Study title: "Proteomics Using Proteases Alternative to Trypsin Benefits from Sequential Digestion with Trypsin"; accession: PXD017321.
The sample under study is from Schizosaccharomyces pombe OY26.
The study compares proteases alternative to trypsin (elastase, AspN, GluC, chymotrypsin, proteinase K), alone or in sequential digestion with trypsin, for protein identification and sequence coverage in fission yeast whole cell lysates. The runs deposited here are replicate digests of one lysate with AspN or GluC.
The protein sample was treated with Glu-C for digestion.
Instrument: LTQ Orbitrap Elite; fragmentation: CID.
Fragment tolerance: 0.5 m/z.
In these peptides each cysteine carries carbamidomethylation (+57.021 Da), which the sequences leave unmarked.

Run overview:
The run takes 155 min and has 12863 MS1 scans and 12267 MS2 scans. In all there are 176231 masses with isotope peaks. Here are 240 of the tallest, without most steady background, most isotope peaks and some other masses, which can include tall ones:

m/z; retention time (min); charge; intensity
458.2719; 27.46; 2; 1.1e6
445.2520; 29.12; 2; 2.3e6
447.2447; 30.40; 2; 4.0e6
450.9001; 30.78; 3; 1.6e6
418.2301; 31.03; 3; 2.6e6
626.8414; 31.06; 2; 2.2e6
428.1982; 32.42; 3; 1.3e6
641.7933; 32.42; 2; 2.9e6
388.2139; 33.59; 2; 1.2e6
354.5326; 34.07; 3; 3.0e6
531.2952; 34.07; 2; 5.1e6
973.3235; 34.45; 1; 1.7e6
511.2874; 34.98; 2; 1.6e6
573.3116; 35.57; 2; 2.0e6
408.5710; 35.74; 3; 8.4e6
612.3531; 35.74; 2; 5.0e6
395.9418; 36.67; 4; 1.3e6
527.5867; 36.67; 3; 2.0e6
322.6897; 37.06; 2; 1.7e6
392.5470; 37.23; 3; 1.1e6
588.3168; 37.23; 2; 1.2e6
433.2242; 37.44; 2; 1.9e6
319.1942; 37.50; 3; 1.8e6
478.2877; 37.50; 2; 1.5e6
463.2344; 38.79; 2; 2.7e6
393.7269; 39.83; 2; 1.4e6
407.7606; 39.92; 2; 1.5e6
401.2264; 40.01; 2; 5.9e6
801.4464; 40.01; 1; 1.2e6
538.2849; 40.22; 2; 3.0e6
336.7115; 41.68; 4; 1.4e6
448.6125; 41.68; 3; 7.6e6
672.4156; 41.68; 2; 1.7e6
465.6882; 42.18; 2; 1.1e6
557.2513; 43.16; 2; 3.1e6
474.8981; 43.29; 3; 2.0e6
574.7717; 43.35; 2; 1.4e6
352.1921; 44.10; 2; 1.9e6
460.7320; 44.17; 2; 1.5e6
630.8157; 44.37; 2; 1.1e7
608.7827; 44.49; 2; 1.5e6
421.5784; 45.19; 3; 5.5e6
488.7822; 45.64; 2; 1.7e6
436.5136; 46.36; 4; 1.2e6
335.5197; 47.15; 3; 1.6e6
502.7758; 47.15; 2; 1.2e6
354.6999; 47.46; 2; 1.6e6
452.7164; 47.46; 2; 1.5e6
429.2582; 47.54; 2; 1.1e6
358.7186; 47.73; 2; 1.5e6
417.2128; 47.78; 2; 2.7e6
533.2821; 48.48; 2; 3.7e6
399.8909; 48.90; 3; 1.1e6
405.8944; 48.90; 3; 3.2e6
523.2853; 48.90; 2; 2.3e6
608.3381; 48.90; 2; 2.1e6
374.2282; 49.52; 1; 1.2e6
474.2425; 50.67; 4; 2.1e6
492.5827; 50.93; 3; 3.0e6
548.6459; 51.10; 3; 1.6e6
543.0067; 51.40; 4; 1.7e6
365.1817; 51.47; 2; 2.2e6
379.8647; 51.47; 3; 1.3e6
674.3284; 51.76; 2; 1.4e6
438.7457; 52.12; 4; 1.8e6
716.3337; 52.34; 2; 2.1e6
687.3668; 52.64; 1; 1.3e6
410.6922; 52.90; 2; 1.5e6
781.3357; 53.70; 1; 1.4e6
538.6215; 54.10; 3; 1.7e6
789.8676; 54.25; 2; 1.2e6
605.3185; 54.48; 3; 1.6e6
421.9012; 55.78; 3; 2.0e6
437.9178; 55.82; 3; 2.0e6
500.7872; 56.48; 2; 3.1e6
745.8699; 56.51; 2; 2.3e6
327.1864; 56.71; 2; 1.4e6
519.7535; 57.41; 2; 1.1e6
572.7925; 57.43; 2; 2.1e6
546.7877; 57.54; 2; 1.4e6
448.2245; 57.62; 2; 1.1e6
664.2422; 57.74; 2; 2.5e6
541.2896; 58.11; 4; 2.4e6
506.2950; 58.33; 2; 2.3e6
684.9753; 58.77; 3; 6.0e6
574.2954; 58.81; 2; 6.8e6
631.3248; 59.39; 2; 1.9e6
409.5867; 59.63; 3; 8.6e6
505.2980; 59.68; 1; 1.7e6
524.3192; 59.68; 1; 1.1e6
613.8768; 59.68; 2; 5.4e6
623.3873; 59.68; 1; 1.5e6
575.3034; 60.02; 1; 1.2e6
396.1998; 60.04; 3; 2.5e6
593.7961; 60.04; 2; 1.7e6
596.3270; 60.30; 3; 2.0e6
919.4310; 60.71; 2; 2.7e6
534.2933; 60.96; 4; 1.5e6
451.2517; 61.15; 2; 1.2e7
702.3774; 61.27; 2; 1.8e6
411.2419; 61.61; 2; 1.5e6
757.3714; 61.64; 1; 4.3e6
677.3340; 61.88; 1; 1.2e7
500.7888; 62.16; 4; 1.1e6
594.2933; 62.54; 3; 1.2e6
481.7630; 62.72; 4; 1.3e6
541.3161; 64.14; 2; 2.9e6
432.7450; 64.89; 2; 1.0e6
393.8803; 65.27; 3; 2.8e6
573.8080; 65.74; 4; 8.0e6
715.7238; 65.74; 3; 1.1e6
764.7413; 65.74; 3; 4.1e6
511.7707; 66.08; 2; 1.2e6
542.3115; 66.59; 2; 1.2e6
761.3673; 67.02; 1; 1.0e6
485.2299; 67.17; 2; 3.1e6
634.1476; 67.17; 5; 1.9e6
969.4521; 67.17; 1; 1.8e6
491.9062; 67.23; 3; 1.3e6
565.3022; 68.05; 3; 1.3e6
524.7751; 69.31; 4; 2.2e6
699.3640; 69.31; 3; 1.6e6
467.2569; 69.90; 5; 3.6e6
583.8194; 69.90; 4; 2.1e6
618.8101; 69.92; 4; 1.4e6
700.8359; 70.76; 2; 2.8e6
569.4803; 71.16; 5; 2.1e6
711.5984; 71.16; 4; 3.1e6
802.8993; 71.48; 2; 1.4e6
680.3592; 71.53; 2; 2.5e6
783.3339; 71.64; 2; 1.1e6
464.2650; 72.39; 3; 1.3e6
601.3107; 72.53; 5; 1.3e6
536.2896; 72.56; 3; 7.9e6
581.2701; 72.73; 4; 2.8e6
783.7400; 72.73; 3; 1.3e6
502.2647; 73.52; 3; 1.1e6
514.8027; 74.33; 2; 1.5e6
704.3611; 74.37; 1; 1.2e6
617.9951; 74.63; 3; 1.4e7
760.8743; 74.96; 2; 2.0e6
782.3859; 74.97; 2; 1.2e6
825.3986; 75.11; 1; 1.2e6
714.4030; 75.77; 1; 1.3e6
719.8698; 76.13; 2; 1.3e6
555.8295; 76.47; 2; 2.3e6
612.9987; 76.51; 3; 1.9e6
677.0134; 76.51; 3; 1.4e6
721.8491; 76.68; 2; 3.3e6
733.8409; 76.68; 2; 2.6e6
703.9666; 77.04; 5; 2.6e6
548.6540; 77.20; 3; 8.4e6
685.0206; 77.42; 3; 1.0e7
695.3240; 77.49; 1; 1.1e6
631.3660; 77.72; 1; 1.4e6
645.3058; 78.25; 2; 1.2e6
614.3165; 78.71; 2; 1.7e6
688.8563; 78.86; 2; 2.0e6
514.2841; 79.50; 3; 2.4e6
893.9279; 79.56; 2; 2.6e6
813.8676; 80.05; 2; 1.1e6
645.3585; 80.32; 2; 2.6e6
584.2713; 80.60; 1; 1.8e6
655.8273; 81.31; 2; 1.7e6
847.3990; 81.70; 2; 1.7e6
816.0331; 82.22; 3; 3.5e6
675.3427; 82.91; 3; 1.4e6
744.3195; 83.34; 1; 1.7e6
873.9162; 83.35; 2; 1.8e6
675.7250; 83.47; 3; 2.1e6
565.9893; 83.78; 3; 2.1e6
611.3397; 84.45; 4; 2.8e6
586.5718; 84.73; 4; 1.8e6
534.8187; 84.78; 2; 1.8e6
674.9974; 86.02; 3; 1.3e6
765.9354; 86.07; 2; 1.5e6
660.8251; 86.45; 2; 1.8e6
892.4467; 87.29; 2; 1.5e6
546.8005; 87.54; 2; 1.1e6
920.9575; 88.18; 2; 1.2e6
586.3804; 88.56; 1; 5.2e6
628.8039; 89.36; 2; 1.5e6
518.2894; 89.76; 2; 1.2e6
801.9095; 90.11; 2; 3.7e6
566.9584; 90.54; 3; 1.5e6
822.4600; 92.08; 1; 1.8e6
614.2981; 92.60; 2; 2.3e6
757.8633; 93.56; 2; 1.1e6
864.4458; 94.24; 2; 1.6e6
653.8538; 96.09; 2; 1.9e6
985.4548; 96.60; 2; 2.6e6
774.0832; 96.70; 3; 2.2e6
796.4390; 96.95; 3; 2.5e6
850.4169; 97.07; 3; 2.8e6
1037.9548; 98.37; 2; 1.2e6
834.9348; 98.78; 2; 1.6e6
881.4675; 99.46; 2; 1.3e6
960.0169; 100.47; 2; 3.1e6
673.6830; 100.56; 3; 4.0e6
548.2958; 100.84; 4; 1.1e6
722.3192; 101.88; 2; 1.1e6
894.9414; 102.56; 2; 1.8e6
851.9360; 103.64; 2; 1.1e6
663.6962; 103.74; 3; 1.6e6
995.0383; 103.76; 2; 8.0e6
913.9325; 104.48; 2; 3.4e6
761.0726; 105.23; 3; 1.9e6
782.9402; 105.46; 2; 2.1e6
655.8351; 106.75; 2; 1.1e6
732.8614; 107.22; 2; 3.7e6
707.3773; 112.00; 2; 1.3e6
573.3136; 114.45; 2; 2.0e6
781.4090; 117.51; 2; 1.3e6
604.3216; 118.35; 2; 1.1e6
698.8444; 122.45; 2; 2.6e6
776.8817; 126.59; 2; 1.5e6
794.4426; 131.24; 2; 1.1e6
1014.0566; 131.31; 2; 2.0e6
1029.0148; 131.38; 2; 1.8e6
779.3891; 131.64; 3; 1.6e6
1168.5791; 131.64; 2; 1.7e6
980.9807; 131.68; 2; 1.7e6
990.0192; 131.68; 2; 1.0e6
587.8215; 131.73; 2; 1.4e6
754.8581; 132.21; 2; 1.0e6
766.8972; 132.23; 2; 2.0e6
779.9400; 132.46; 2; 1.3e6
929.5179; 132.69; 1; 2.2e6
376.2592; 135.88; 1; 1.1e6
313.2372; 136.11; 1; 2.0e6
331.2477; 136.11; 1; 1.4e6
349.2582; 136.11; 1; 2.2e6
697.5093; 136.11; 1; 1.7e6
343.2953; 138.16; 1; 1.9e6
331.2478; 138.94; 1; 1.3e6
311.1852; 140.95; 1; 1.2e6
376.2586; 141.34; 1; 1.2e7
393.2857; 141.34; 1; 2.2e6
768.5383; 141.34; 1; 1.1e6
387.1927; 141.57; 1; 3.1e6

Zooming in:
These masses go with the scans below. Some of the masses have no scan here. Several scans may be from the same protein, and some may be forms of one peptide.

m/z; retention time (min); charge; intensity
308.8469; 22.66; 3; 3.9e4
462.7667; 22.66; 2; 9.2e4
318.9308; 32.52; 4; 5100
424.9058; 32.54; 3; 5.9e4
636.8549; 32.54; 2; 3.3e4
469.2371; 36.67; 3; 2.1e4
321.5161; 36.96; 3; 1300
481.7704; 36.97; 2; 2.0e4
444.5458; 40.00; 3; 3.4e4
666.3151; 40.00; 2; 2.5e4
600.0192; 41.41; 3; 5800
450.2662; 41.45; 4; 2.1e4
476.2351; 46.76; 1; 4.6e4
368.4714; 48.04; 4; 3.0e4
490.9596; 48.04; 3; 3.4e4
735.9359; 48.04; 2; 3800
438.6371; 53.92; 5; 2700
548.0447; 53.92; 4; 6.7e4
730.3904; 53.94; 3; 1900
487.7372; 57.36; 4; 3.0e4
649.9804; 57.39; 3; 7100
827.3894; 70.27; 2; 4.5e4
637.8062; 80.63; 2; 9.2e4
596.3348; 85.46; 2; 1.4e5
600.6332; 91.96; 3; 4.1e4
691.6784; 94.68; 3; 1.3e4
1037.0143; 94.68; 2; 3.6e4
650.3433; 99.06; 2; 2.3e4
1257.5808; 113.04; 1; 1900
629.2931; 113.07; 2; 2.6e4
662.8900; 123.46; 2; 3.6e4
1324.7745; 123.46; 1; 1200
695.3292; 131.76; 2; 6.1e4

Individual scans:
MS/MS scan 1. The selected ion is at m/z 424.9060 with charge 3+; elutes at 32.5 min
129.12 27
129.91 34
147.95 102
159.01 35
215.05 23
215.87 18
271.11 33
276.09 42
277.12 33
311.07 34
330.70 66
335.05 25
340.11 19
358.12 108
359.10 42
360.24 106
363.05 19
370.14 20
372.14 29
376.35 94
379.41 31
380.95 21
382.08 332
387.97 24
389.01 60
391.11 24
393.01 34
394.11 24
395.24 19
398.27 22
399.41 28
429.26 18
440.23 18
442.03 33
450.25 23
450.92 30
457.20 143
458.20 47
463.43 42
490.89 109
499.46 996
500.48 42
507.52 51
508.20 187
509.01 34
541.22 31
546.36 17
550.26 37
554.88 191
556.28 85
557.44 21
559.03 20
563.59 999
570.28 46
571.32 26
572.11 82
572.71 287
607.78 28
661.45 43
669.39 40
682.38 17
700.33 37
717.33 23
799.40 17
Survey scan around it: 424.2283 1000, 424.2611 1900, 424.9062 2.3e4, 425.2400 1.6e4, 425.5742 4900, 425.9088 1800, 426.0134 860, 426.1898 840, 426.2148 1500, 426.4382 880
Peaks accounted for: 563.59 = b10^2 | 499.46 = b9^2 | 457.20 = b4 | 358.12 = b3 | 147.95 = y1 | 556.28 = b5 | 276.09 = y2 | 669.39 = b6 | 271.11 = b2 | 129.12 = a1 | 391.11 = y3 | 717.33 = y6 | 557.44 = b5 iso1
Interpretation: RNSVVLRGDKE
Probability: 99%
Protein: Vigilin 1 (vgl1, O59810)

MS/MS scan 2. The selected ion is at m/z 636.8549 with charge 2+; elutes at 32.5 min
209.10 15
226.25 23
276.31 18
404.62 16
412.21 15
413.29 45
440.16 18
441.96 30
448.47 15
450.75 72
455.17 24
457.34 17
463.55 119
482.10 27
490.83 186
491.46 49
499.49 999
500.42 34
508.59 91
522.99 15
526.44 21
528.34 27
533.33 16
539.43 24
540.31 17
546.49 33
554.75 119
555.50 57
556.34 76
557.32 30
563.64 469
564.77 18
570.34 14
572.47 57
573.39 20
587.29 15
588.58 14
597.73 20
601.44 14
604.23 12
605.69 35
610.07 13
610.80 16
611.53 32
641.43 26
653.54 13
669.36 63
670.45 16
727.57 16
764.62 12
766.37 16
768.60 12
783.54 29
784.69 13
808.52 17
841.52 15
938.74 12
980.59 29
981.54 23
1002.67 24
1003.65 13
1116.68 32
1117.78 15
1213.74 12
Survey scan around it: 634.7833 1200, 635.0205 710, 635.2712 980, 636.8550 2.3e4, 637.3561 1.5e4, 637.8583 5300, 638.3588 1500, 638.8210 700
The same neutral mass as scan 1, in a different charge state and at about the same time. Recurring here: scan 1's b5, b6, b9^2 and b10^2.
Peaks accounted for: 499.49 = b9^2 | 563.64 = b10^2 | 554.75 = b10-H2O^2 or b10-NH3^2 | 556.34 = b5 | 669.36 = b6 | 1116.68 = y10 | 557.32 = b5 iso1 | 980.59 = b9-NH3 | 528.34 = a5 | 641.43 = a6 | 539.43 = b5-NH3 | 1002.67 = y9 | 981.54 = b9-NH3 iso1 | 670.45 = b6 iso1 | 1117.78 = y10 iso1 | 1003.65 = y9 iso1
Interpretation: RNSVVLRGDKE
Probability: 99%
Protein: Vigilin 1 (vgl1, O59810)

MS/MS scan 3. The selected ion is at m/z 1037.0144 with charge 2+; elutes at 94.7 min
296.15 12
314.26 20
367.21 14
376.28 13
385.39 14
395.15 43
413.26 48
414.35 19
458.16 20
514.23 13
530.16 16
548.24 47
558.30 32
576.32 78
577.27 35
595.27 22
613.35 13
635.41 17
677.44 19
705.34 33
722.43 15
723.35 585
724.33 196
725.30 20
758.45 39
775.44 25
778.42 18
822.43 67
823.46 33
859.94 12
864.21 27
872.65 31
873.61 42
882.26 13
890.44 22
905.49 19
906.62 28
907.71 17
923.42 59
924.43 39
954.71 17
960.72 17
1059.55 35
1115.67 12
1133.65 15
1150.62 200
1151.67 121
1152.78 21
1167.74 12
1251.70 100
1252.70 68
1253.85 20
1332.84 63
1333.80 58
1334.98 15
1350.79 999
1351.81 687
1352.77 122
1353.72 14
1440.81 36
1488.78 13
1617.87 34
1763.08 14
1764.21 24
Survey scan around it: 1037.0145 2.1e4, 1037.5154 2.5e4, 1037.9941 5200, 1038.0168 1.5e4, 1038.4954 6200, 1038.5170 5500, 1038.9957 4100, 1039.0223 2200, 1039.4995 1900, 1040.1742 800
Peaks accounted for: 1350.79 = b12 | 1351.81 = b12 iso1 | 723.35 = y6 | 1150.62 = b10 | 724.33 = y6 iso1 | 1151.67 = b10 iso1 | 1251.70 = b11 | 1252.70 = b11 iso1 | 822.43 = y7 | 1332.84 = b12-H2O | 923.42 = y8 | 924.43 = y8 iso1 | 823.46 = y7 iso1 | 705.34 = y6-H2O | 906.62 = b8 | 677.44 = b6 | 778.42 = b7 | 907.71 = b8 iso1
Interpretation: KVASQYTQMITVPDTVYE
Probability: 99%
Protein: Vigilin 1 (vgl1, O59810)

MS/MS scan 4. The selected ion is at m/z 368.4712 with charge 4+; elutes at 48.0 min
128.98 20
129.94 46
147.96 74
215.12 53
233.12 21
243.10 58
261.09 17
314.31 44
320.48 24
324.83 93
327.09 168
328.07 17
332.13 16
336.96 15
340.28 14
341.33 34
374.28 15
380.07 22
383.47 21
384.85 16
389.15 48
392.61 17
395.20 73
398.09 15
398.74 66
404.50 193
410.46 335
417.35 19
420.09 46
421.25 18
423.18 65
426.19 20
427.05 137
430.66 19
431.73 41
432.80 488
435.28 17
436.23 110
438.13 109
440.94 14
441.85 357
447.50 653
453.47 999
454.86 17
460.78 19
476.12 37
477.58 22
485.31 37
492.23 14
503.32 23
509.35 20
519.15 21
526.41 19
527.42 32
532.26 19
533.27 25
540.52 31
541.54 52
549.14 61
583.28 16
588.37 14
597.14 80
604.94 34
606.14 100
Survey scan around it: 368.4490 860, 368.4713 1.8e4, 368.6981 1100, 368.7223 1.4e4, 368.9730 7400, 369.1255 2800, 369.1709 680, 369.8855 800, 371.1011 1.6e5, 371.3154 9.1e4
Peaks accounted for: 453.47 = y11^3 | 410.46 = y10^3 | 404.50 = b10^3 or y10-H2O^3 | 606.14 = b10^2 or y10-H2O^2 | 597.14 = b10-H2O^2 | 147.96 = y1 | 215.12 = a2 | 527.42 = b4 | 503.32 = y4
Interpretation: IEQRLKSIKNIE
Probability: 99%
Protein: ATP synthase subunit gamma, mitochondrial (atp3, O74754)

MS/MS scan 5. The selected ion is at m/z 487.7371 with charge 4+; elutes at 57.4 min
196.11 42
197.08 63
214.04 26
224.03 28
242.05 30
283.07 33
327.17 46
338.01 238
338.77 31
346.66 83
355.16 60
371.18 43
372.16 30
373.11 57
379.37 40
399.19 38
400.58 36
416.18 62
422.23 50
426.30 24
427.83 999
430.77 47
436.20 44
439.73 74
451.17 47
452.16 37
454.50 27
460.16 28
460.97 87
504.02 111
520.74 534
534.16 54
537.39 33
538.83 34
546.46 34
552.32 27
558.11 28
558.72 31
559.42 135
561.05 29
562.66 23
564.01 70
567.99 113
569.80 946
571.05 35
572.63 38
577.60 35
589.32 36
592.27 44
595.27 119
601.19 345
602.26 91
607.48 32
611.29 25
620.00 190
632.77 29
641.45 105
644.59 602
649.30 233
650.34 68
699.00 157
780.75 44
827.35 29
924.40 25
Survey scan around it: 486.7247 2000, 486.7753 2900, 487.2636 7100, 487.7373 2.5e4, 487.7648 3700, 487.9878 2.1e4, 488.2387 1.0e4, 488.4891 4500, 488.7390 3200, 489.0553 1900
Peaks accounted for: 427.83 = y10^3 | 569.80 = y13^3 | 520.74 = y12^3 | 601.19 = b14^3 | 649.30 = b5-H2O | 620.00 = b10-H2O^2 | 699.00 = y11^2 | 567.99 = y9^2 | 504.02 = y8^2 | 641.45 = y10^2 | 346.66 = y5^2 | 439.73 = y7^2 | 436.20 = y3 | 371.18 = b3-H2O | 242.05 = b2 | 552.32 = b4
Interpretation: QIFYDFQKGEQKCKE
Probability: 99%
Protein: Glutathione S-transferase 2 (gst2, O59827)

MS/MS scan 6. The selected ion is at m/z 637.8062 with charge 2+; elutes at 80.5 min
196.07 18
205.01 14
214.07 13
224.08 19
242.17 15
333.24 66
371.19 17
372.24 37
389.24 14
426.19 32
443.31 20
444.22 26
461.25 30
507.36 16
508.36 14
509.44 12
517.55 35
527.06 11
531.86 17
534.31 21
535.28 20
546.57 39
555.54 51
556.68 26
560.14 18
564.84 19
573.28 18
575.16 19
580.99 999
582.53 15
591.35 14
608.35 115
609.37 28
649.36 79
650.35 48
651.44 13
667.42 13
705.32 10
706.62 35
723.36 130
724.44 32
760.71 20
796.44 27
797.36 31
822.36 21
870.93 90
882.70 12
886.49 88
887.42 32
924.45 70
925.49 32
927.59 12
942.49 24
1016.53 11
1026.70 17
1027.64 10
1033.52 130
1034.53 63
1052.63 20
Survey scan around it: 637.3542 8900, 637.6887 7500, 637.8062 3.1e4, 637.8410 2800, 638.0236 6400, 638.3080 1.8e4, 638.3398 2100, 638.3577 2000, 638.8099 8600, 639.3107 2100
Peaks accounted for: 723.36 = y6 | 1033.52 = y8 | 608.35 = y5 | 886.49 = y7 | 649.36 = b5-H2O | 924.45 = b7-H2O | 333.24 = y3 | 1034.53 = y8 iso1 | 372.24 = b3-NH3 | 724.44 = y6 iso1 | 887.42 = y7 iso1 | 797.36 = b6-NH3 | 461.25 = y4 | 609.37 = y5 iso1 | 796.44 = b6-H2O | 444.22 = y4-NH3 | 942.49 = b7 | 534.31 = b4-H2O | 443.31 = y4-H2O
Interpretation: QIFYDFQKGE
Probability: 99%
Protein: Glutathione S-transferase 2 (gst2, O59827)

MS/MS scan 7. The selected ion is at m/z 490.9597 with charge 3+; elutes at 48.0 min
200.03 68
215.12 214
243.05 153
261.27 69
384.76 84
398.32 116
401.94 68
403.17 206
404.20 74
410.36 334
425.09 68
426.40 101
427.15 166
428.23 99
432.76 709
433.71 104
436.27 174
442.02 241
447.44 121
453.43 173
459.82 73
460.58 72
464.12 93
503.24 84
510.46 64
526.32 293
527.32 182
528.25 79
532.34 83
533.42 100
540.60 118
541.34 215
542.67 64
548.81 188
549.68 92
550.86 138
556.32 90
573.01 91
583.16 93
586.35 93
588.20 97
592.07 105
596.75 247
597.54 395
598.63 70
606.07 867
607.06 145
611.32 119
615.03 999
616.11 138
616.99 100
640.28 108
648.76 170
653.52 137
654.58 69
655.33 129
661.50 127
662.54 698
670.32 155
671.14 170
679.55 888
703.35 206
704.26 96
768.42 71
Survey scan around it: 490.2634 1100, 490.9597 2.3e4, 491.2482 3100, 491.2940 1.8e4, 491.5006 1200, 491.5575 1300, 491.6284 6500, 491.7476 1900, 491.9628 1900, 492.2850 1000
Peaks accounted for: 615.03 = y10^2 | 679.55 = y11^2 | 606.07 = b10^2 | 662.54 = b11^2 | 410.36 = y10^3 | 215.12 = a2 | 703.35 = y6 | 548.81 = b9^2 | 243.05 = b2 or y2-H2O | 550.86 = y9^2 | 640.28 = b5 | 704.26 = y6 iso1 | 503.24 = y4 | 384.76 = b6^2 | 768.42 = b6 | 261.27 = y2
Interpretation: IEQRLKSIKNIE
Probability: 99%
Protein: ATP synthase subunit gamma, mitochondrial (atp3, O74754)

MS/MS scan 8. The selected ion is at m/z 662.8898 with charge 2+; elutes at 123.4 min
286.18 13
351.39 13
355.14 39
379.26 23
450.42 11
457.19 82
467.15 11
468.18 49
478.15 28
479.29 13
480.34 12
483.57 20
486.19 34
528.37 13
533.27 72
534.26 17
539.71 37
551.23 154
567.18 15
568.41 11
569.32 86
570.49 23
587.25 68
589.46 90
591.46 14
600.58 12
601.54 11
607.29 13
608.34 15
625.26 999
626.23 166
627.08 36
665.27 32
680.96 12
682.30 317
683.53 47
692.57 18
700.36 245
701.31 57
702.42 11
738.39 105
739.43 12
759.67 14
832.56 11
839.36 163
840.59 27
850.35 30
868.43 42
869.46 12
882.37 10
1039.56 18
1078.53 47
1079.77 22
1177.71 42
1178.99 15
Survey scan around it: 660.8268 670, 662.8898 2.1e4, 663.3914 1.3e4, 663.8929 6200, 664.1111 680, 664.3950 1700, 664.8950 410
Peaks accounted for: 625.26 = y6 | 682.30 = b7-H2O | 700.36 = b7 | 626.23 = y6 iso1 | 839.36 = y8 | 738.39 = y7 | 569.32 = b6-H2O | 457.19 = y4 | 587.25 = b6 | 701.31 = b7 iso1 | 468.18 = b5-H2O | 1078.53 = b11 | 1177.71 = b12 | 868.43 = b9 | 355.14 = b4-H2O | 486.19 = b5 | 850.35 = b9-H2O | 570.49 = b6-H2O iso1 | 869.46 = b9 iso1 | 739.43 = y7 iso1
Interpretation: TAISITIPAPLVE
Probability: 99%
Protein: Uncharacterized ubiquitin-like protein C800.12c (SPBC800.12c, Q9HGL0)

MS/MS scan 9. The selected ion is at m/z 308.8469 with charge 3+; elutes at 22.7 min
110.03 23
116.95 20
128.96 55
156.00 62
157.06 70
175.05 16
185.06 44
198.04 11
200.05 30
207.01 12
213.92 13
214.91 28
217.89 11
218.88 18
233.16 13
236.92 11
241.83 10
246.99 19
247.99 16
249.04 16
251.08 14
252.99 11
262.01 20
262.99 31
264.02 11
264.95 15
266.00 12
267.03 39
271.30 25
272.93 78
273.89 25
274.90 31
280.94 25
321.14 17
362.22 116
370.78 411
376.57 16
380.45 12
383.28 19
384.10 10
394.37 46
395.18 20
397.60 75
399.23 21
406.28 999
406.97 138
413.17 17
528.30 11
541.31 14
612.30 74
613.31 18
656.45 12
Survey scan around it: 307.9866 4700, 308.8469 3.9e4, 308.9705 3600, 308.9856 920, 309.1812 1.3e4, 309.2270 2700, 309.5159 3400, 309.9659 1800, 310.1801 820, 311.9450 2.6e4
Peaks accounted for: 406.28 = y7^2 | 370.78 = y6^2 | 612.30 = y5 | 156.00 = y1 | 185.06 = b2 | 267.03 = y2-NH3 | 110.03 = H immonium | 613.31 = y5 iso1
Interpretation: LAKAKEQH
Probability: 99%
Protein: Glutathione S-transferase 2 (gst2, O59827)

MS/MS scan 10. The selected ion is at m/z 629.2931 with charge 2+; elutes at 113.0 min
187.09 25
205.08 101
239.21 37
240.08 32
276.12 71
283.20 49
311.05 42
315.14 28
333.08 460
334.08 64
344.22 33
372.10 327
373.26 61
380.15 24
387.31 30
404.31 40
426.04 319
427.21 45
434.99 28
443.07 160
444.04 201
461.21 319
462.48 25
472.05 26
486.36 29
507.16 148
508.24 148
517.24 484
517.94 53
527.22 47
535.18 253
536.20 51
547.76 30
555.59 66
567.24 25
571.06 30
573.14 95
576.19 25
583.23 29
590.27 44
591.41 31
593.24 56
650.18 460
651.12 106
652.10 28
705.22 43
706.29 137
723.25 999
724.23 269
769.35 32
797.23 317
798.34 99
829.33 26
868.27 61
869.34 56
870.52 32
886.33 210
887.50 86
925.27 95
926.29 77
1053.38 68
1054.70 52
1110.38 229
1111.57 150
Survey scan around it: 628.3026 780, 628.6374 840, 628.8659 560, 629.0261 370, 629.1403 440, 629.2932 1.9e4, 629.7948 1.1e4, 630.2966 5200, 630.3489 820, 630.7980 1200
Relative to scan 6, this peptide measures about 17.03 Da lighter. Shared peaks include scan 6's y3, y4, y6 and y7. Moved by the same mass: that scan's b7 to 925.27.
Peaks accounted for: 723.25 = y6 | 517.24 = y8^2 or b4-H2O | 333.08 = y3 | 650.18 = b5 | 372.10 = b3 | 461.21 = y4 | 797.23 = b6 | 724.23 = y6 iso1 | 535.18 = b4 | 1110.38 = b9 | 886.33 = y7 | 444.04 = y4-NH3 or y7^2 | 443.07 = y4-H2O | 1111.57 = b9 iso1 | 507.16 = a4 | 706.29 = y6-NH3 | 651.12 = b5 iso1 | 205.08 = y2 | 798.34 = b6 iso1 | 925.27 = b7 | 887.50 = y7 iso1 | 1053.38 = b8 | 373.26 = b3 iso1 | 868.27 = y7-H2O | 536.20 = b4 iso1 | 590.27 = y5-H2O | 705.22 = y6-H2O | 344.22 = a3 | 315.14 = y3-H2O | 187.09 = y2-H2O
Interpretation: (pyro)-QIFYDFQKGE
Probability: 99%
Protein: Glutathione S-transferase 2 (gst2, O59827)

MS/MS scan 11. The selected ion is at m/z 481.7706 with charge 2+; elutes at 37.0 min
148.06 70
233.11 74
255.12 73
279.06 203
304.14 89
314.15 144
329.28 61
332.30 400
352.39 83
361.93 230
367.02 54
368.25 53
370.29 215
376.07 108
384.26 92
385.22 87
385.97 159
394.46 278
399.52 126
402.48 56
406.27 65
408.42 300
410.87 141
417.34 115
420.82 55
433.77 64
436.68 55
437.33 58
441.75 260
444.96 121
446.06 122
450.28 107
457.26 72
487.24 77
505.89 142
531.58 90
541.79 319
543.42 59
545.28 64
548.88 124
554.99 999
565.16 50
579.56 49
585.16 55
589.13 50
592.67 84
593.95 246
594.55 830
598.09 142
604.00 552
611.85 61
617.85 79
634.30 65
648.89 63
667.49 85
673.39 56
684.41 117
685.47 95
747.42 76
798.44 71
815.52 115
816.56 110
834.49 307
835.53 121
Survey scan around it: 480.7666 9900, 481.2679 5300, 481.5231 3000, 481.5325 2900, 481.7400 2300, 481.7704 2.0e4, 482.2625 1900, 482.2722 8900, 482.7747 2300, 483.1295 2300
Peaks accounted for: 834.49 = y7 | 408.42 = b7^2 | 279.06 = y2 | 835.53 = y7 iso1 | 684.41 = b6 | 815.52 = b7 | 667.49 = b6-NH3 | 747.42 = y6 | 457.26 = b4 | 798.44 = b7-NH3 | 148.06 = y1 | 634.30 = y5 | 329.28 = b3 | 585.16 = b5
Interpretation: KSIKQVME
Probability: 98%
Protein: Vigilin 1 (vgl1, O59810)

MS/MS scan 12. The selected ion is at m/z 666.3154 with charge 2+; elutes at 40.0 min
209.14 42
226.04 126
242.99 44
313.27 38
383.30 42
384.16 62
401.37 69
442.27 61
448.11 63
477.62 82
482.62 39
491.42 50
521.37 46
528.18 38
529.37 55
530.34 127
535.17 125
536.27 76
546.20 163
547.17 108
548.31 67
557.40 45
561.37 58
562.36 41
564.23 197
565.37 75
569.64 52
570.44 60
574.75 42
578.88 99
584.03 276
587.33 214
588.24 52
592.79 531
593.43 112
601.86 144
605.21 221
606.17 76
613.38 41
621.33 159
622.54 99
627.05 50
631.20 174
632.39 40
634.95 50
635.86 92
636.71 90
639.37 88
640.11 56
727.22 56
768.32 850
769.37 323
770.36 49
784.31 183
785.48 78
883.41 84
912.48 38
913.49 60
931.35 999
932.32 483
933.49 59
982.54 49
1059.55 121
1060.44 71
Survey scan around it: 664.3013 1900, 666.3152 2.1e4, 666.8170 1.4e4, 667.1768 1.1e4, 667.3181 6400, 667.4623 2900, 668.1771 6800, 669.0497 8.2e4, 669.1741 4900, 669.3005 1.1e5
Peaks accounted for: 931.35 = y7 | 768.32 = y6 | 592.79 = b10^2 | 932.32 = y7 iso1 | 769.37 = y6 iso1 | 605.21 = y5 | 587.33 = y9^2 or y5-H2O | 564.23 = b5 | 546.20 = b5-H2O | 530.34 = y8^2 | 1059.55 = y8 | 883.41 = b7 | 606.17 = y5 iso1 | 565.37 = b5 iso1 | 1060.44 = y8 iso1 | 384.16 = b4-NH3 | 727.22 = b6 | 982.54 = b8 | 383.30 = b4-H2O
Interpretation: ASNKYYRVSDE
Probability: 99%
Protein: ATP synthase subunit gamma, mitochondrial (atp3, O74754)

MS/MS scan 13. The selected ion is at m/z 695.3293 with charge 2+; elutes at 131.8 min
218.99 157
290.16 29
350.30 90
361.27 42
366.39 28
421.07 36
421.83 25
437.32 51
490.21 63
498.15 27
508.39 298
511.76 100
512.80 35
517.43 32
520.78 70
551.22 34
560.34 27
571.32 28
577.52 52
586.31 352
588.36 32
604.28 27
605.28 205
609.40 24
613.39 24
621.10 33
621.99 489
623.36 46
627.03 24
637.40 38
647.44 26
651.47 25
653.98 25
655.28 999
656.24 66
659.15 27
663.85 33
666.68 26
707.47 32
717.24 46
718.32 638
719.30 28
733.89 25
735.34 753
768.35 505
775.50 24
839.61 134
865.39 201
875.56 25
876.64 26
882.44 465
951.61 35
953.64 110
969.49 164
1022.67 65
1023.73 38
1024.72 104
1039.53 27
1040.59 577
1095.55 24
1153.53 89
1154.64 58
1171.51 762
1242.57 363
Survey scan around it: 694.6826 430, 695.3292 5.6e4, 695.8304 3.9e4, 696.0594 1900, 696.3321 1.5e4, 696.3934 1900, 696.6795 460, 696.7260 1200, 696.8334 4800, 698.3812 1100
Peaks accounted for: 655.28 = y6 | 1171.51 = y11 | 735.34 = b7 | 718.32 = b7-NH3 | 1040.59 = b10 | 768.35 = y7 | 882.44 = b8 | 1242.57 = y12 | 508.39 = y5 | 605.28 = b6-NH3 | 865.39 = b8-NH3 | 969.49 = b9 | 218.99 = y2 or b2 | 839.61 = y8 | 953.64 = y9 | 1024.72 = y10 | 350.30 = y3 | 1153.53 = b11-H2O or y11-H2O | 656.24 = y6 iso1 | 490.21 = y5-H2O | 437.32 = b4 | 717.24 = b7-H2O | 637.40 = y6-H2O | 421.07 = y4 | 951.61 = b9-H2O | 551.22 = b5 | 707.47 = a7 | 719.30 = b7-NH3 iso1 | 604.28 = b6-H2O
Interpretation: FAFANAIFSAMAE
Probability: 99%
Protein: ATP synthase subunit gamma, mitochondrial (atp3, O74754)

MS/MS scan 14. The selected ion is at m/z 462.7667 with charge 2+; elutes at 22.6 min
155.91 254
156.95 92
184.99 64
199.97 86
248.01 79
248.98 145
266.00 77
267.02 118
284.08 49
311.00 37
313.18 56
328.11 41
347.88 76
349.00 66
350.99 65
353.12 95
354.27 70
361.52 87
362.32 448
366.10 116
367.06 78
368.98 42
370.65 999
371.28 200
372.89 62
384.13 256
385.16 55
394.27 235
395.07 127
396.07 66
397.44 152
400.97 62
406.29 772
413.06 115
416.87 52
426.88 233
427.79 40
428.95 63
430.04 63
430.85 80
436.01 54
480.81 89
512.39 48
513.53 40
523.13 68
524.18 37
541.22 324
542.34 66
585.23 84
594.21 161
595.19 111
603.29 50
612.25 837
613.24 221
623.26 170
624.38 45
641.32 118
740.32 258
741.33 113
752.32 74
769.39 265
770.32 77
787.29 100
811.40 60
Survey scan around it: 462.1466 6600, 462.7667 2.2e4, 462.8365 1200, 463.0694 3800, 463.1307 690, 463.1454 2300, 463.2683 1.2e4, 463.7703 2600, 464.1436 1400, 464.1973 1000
The same neutral mass as scan 9, at another charge and at about the same time. Recurring here: scan 9's b2, y1, y5, y6^2 and y7^2.
Peaks accounted for: 370.65 = y6^2 | 612.25 = y5 | 406.29 = y7^2 | 541.22 = y4 | 769.39 = b7 | 740.32 = y6 | 384.13 = b4 | 155.91 = y1 | 613.24 = y5 iso1 | 623.26 = b6-H2O | 594.21 = y5-H2O | 267.02 = y2-NH3 | 641.32 = b6 | 366.10 = b4-H2O | 413.06 = y3 | 741.33 = y6 iso1 | 770.32 = b7 iso1 | 266.00 = y2-H2O | 752.32 = b7-NH3 | 523.13 = y4-H2O | 542.34 = y4 iso1 | 184.99 = b2 | 811.40 = y7 | 313.18 = b3 | 385.16 = b4 iso1 | 284.08 = y2 | 512.39 = b5
Interpretation: LAKAKEQH
Probability: 99%
Protein: Glutathione S-transferase 2 (gst2, O59827)

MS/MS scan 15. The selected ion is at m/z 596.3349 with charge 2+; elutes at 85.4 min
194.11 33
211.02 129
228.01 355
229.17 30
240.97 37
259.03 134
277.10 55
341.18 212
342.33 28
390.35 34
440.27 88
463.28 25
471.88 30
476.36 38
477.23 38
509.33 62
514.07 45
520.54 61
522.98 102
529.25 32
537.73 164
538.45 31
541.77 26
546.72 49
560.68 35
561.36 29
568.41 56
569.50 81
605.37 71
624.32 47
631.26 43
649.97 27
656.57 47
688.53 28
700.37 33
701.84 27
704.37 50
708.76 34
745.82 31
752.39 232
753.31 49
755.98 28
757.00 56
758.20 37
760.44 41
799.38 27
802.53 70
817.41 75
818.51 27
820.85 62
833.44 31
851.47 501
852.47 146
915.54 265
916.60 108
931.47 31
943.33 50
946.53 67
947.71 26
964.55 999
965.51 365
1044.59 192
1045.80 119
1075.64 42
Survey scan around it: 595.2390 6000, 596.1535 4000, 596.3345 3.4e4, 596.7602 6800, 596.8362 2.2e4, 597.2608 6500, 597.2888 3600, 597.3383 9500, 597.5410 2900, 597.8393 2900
Peaks accounted for: 964.55 = y8 | 851.47 = y7 | 965.51 = y8 iso1 | 228.01 = b2 | 915.54 = b8 | 752.39 = y6 | 341.18 = b3 | 1044.59 = b9 | 537.73 = y9-H2O^2 | 852.47 = y7 iso1 | 259.03 = y2-H2O | 211.02 = b2-NH3 | 916.60 = b8 iso1 | 522.98 = b9^2 | 440.27 = b4 | 802.53 = b7 | 946.53 = y8-H2O | 568.41 = b5 | 277.10 = y2 | 753.31 = y6 iso1 | 624.32 = y5 | 1075.64 = y9-NH3 | 833.44 = y7-H2O | 947.71 = y8-H2O iso1
Interpretation: VQIVKSFLEE
Probability: 99%
Protein: Uncharacterized ubiquitin-like protein C800.12c (SPBC800.12c, Q9HGL0)

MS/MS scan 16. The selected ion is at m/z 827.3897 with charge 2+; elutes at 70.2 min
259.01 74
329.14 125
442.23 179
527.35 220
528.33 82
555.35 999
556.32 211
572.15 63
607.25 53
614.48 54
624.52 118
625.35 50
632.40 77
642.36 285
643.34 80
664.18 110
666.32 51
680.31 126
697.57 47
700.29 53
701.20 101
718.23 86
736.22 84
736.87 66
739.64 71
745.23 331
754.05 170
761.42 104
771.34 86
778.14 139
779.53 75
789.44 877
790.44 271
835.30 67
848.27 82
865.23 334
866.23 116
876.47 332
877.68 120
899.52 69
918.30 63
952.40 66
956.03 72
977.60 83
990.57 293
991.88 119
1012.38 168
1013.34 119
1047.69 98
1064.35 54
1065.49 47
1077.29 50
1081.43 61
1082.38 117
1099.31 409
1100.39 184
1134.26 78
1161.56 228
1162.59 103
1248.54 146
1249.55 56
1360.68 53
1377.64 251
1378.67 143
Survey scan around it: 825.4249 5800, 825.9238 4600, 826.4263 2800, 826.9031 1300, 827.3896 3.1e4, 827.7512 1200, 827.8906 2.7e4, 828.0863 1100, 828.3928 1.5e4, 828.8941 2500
Peaks accounted for: 555.35 = b5 | 789.44 = b7 | 1099.31 = y10 | 865.23 = y8 | 876.47 = b8 | 990.57 = b9 | 642.36 = b6 | 790.44 = b7 iso1 | 1377.64 = b13 | 1161.56 = b11 | 527.35 = a5 | 556.32 = b5 iso1 | 1100.39 = y10 iso1 | 442.23 = b4 | 754.05 = b14^2 | 1012.38 = y9 | 1248.54 = b12 | 1378.67 = b13 iso1 | 778.14 = y7 | 329.14 = b3 | 1013.34 = y9 iso1 | 1082.38 = y10-NH3 | 866.23 = y8 iso1 | 664.18 = y6 | 761.42 = a7 | 1162.59 = b11 iso1 | 771.34 = b7-H2O | 848.27 = y8-NH3 | 643.34 = b6 iso1 | 259.01 = y2-H2O | 1081.43 = y10-H2O | 1249.55 = b12 iso1 | 614.48 = a6 | 1360.68 = b13-NH3 | 607.25 = y5
Interpretation: TARLISFSNGNSEEE
Probability: 99%
Protein: Vigilin 1 (vgl1, O59810)

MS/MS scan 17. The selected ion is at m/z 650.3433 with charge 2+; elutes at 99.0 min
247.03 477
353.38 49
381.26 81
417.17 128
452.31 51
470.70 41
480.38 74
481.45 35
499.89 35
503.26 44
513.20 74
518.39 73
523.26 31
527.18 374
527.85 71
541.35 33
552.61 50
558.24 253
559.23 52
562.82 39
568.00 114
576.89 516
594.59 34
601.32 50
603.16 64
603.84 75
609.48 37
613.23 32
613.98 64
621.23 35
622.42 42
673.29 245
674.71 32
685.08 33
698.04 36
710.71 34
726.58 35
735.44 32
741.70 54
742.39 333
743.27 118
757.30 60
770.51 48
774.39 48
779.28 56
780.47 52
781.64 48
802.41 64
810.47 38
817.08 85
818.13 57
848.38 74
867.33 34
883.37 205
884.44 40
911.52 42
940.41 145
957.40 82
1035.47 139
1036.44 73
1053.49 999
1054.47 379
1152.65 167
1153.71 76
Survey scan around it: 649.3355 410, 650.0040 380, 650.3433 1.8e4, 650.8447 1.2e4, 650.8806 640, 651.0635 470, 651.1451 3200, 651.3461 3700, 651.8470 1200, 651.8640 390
Peaks accounted for: 1053.49 = b10 | 247.03 = y2 | 1054.47 = b10 iso1 | 742.39 = y7 | 558.24 = b5 | 673.29 = b6 | 883.37 = b8 | 1152.65 = b11 | 940.41 = b9 | 1035.47 = b10-H2O | 417.17 = y4 | 743.27 = y7 iso1 | 957.40 = y9 | 1153.71 = b11 iso1 | 559.23 = b5 iso1 | 884.44 = b8 iso1 | 541.35 = b5-NH3
Interpretation: IQTSQDPLGIVE
Probability: 99%
Protein: Uncharacterized solute carrier family 35 member C320.08 (SPCC320.08, O59785)

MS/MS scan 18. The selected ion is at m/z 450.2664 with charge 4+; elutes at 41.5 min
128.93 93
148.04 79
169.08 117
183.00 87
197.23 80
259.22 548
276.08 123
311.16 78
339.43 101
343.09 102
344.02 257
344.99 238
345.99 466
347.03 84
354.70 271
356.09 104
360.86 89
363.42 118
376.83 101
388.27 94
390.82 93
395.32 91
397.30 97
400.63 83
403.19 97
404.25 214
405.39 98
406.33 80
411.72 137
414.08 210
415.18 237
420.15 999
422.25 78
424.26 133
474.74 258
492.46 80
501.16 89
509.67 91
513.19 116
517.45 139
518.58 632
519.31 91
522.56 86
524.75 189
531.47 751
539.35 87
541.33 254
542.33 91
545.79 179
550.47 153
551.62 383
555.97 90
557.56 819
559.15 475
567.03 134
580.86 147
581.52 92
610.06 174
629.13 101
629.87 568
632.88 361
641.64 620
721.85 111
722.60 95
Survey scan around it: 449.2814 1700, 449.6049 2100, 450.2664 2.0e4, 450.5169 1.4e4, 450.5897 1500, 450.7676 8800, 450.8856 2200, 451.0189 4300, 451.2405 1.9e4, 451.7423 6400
Peaks accounted for: 420.15 = y11^3 | 557.56 = y15^3 | 531.47 = y9^2 | 641.64 = b12^2 | 259.22 = y4^2 or y2-NH3 | 474.74 = y8^2 | 541.33 = b5 | 404.25 = y3 | 580.86 = y10^2 | 517.45 = y4 | 276.08 = y2 | 721.85 = y13^2 | 356.09 = b3 | 542.33 = b5 iso1 | 148.04 = y1
Interpretation: KVQGKPVLTTNDLKKE
Probability: 99%
Protein: DNA-directed RNA polymerase I subunit rpa34 (rpa34, Q9USZ4)

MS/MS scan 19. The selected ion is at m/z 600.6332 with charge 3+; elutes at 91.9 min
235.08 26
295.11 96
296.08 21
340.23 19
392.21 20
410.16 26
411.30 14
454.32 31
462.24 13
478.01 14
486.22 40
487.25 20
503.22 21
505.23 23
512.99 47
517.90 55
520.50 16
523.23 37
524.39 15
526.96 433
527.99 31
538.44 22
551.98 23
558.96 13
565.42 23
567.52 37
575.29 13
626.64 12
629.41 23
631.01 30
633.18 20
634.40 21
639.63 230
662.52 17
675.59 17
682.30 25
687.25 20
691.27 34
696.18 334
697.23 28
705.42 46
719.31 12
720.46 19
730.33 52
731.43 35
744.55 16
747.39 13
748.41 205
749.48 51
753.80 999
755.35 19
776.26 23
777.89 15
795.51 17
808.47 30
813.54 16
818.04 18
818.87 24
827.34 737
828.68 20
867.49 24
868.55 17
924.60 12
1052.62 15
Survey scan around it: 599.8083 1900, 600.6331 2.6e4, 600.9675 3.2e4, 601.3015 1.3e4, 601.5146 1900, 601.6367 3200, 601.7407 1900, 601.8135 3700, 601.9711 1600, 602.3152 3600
Peaks accounted for: 753.80 = b13^2 | 827.34 = b14^2 | 526.96 = b9^2 | 696.18 = b12^2 | 639.63 = b11^2 | 748.41 = y6 | 295.11 = y2 | 730.33 = y6-H2O | 749.48 = y6 iso1 | 523.23 = y4 | 410.16 = y3 | 505.23 = y4-H2O | 524.39 = y4 iso1
Interpretation: GKFSFKEEVPQLDFE
Probability: 99%
Protein: Glutathione S-transferase 2 (gst2, O59827)

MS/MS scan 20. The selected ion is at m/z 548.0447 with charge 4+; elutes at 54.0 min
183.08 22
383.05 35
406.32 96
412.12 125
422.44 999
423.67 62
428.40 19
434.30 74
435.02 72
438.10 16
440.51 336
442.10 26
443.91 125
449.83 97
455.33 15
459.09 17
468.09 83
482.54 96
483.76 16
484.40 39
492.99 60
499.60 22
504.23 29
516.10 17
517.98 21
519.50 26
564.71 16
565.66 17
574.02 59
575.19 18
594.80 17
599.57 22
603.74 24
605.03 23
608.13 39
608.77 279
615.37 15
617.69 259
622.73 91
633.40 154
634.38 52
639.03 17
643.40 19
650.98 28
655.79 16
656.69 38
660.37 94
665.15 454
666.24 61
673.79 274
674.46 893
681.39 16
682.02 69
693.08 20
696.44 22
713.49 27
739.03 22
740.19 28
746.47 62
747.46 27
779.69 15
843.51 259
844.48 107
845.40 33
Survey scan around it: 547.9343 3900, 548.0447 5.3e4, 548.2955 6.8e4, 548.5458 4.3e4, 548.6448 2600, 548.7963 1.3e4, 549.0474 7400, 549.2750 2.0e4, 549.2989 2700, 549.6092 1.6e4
Peaks accounted for: 422.44 = y7^2 | 665.15 = b12-H2O^2 | 608.77 = b11-H2O^2 or b11-NH3^2 | 673.79 = b12^2 | 843.51 = y7 | 617.69 = b11^2 | 633.40 = y5 | 412.12 = b11^3 or b4-H2O | 844.48 = y7 iso1 | 449.83 = b12^3 | 468.09 = b8^2 | 746.47 = y6 | 574.02 = b10^2 | 634.38 = y5 iso1 | 504.23 = y4 | 747.46 = y6 iso1 | 183.08 = b2-H2O
Interpretation: LSKTPRNHPDSIPIEKIDE
Probability: 99%
Protein: Uncharacterized ubiquitin-like protein C800.12c (SPBC800.12c, Q9HGL0)

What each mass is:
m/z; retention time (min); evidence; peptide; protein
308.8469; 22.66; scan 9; LAKAKEQH; gst2
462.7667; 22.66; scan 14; LAKAKEQH; gst2
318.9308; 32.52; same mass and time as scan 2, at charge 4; RNSVVLRGDKE; vgl1
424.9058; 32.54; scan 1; RNSVVLRGDKE; vgl1
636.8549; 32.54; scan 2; RNSVVLRGDKE; vgl1
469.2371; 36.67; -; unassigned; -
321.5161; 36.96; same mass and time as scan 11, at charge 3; KSIKQVME; vgl1
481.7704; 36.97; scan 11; KSIKQVME; vgl1
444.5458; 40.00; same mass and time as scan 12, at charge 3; ASNKYYRVSDE; atp3
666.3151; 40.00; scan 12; ASNKYYRVSDE; atp3
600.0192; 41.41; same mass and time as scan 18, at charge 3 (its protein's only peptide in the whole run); KVQGKPVLTTNDLKKE; rpa34 (rests on one peptide)
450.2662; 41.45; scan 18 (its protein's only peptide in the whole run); KVQGKPVLTTNDLKKE; rpa34 (rests on one peptide)
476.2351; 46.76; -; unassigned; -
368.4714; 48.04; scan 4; IEQRLKSIKNIE; atp3
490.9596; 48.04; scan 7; IEQRLKSIKNIE; atp3
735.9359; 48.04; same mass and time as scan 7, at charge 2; IEQRLKSIKNIE; atp3
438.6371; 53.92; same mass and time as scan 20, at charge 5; LSKTPRNHPDSIPIEKIDE; SPBC800.12c
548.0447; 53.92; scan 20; LSKTPRNHPDSIPIEKIDE; SPBC800.12c
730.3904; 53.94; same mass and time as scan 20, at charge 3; LSKTPRNHPDSIPIEKIDE; SPBC800.12c
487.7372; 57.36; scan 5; QIFYDFQKGEQKCKE; gst2
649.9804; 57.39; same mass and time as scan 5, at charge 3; QIFYDFQKGEQKCKE; gst2
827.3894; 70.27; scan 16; TARLISFSNGNSEEE; vgl1
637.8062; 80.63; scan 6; QIFYDFQKGE; gst2
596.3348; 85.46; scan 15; VQIVKSFLEE; SPBC800.12c
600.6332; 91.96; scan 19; GKFSFKEEVPQLDFE; gst2
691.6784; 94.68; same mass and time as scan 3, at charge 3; KVASQYTQMITVPDTVYE; vgl1
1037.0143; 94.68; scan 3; KVASQYTQMITVPDTVYE; vgl1
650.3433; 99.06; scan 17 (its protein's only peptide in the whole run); IQTSQDPLGIVE; SPCC320.08 (rests on one peptide)
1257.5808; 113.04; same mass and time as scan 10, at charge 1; (pyro)-QIFYDFQKGE; gst2
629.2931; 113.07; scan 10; (pyro)-QIFYDFQKGE; gst2
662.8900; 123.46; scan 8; TAISITIPAPLVE; SPBC800.12c
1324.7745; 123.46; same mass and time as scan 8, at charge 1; TAISITIPAPLVE; SPBC800.12c
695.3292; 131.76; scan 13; FAFANAIFSAMAE; atp3

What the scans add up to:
- Scans 1, 2, 3, 11 and 16: 4 peptides of Vigilin 1 (vgl1, O59810). These scans cover residues 1006-1031, 1117-1134 and 1211-1218 of its 1291 residues.
- Scans 4, 7, 12 and 13: 3 peptides of ATP synthase subunit gamma, mitochondrial (atp3, O74754). These scans cover residues 37-48, 71-81 and 235-247 of its 301 residues.
- Scans 5, 6, 9, 10, 14 and 19: 4 peptides of Glutathione S-transferase 2 (gst2, O59827). These scans cover residues 31-45, 183-197 and 223-230 of its 230 residues.
- Scans 8, 15 and 20: 3 peptides of Uncharacterized ubiquitin-like protein C800.12c (SPBC800.12c, Q9HGL0). These scans cover residues 4-45 of its 137 residues.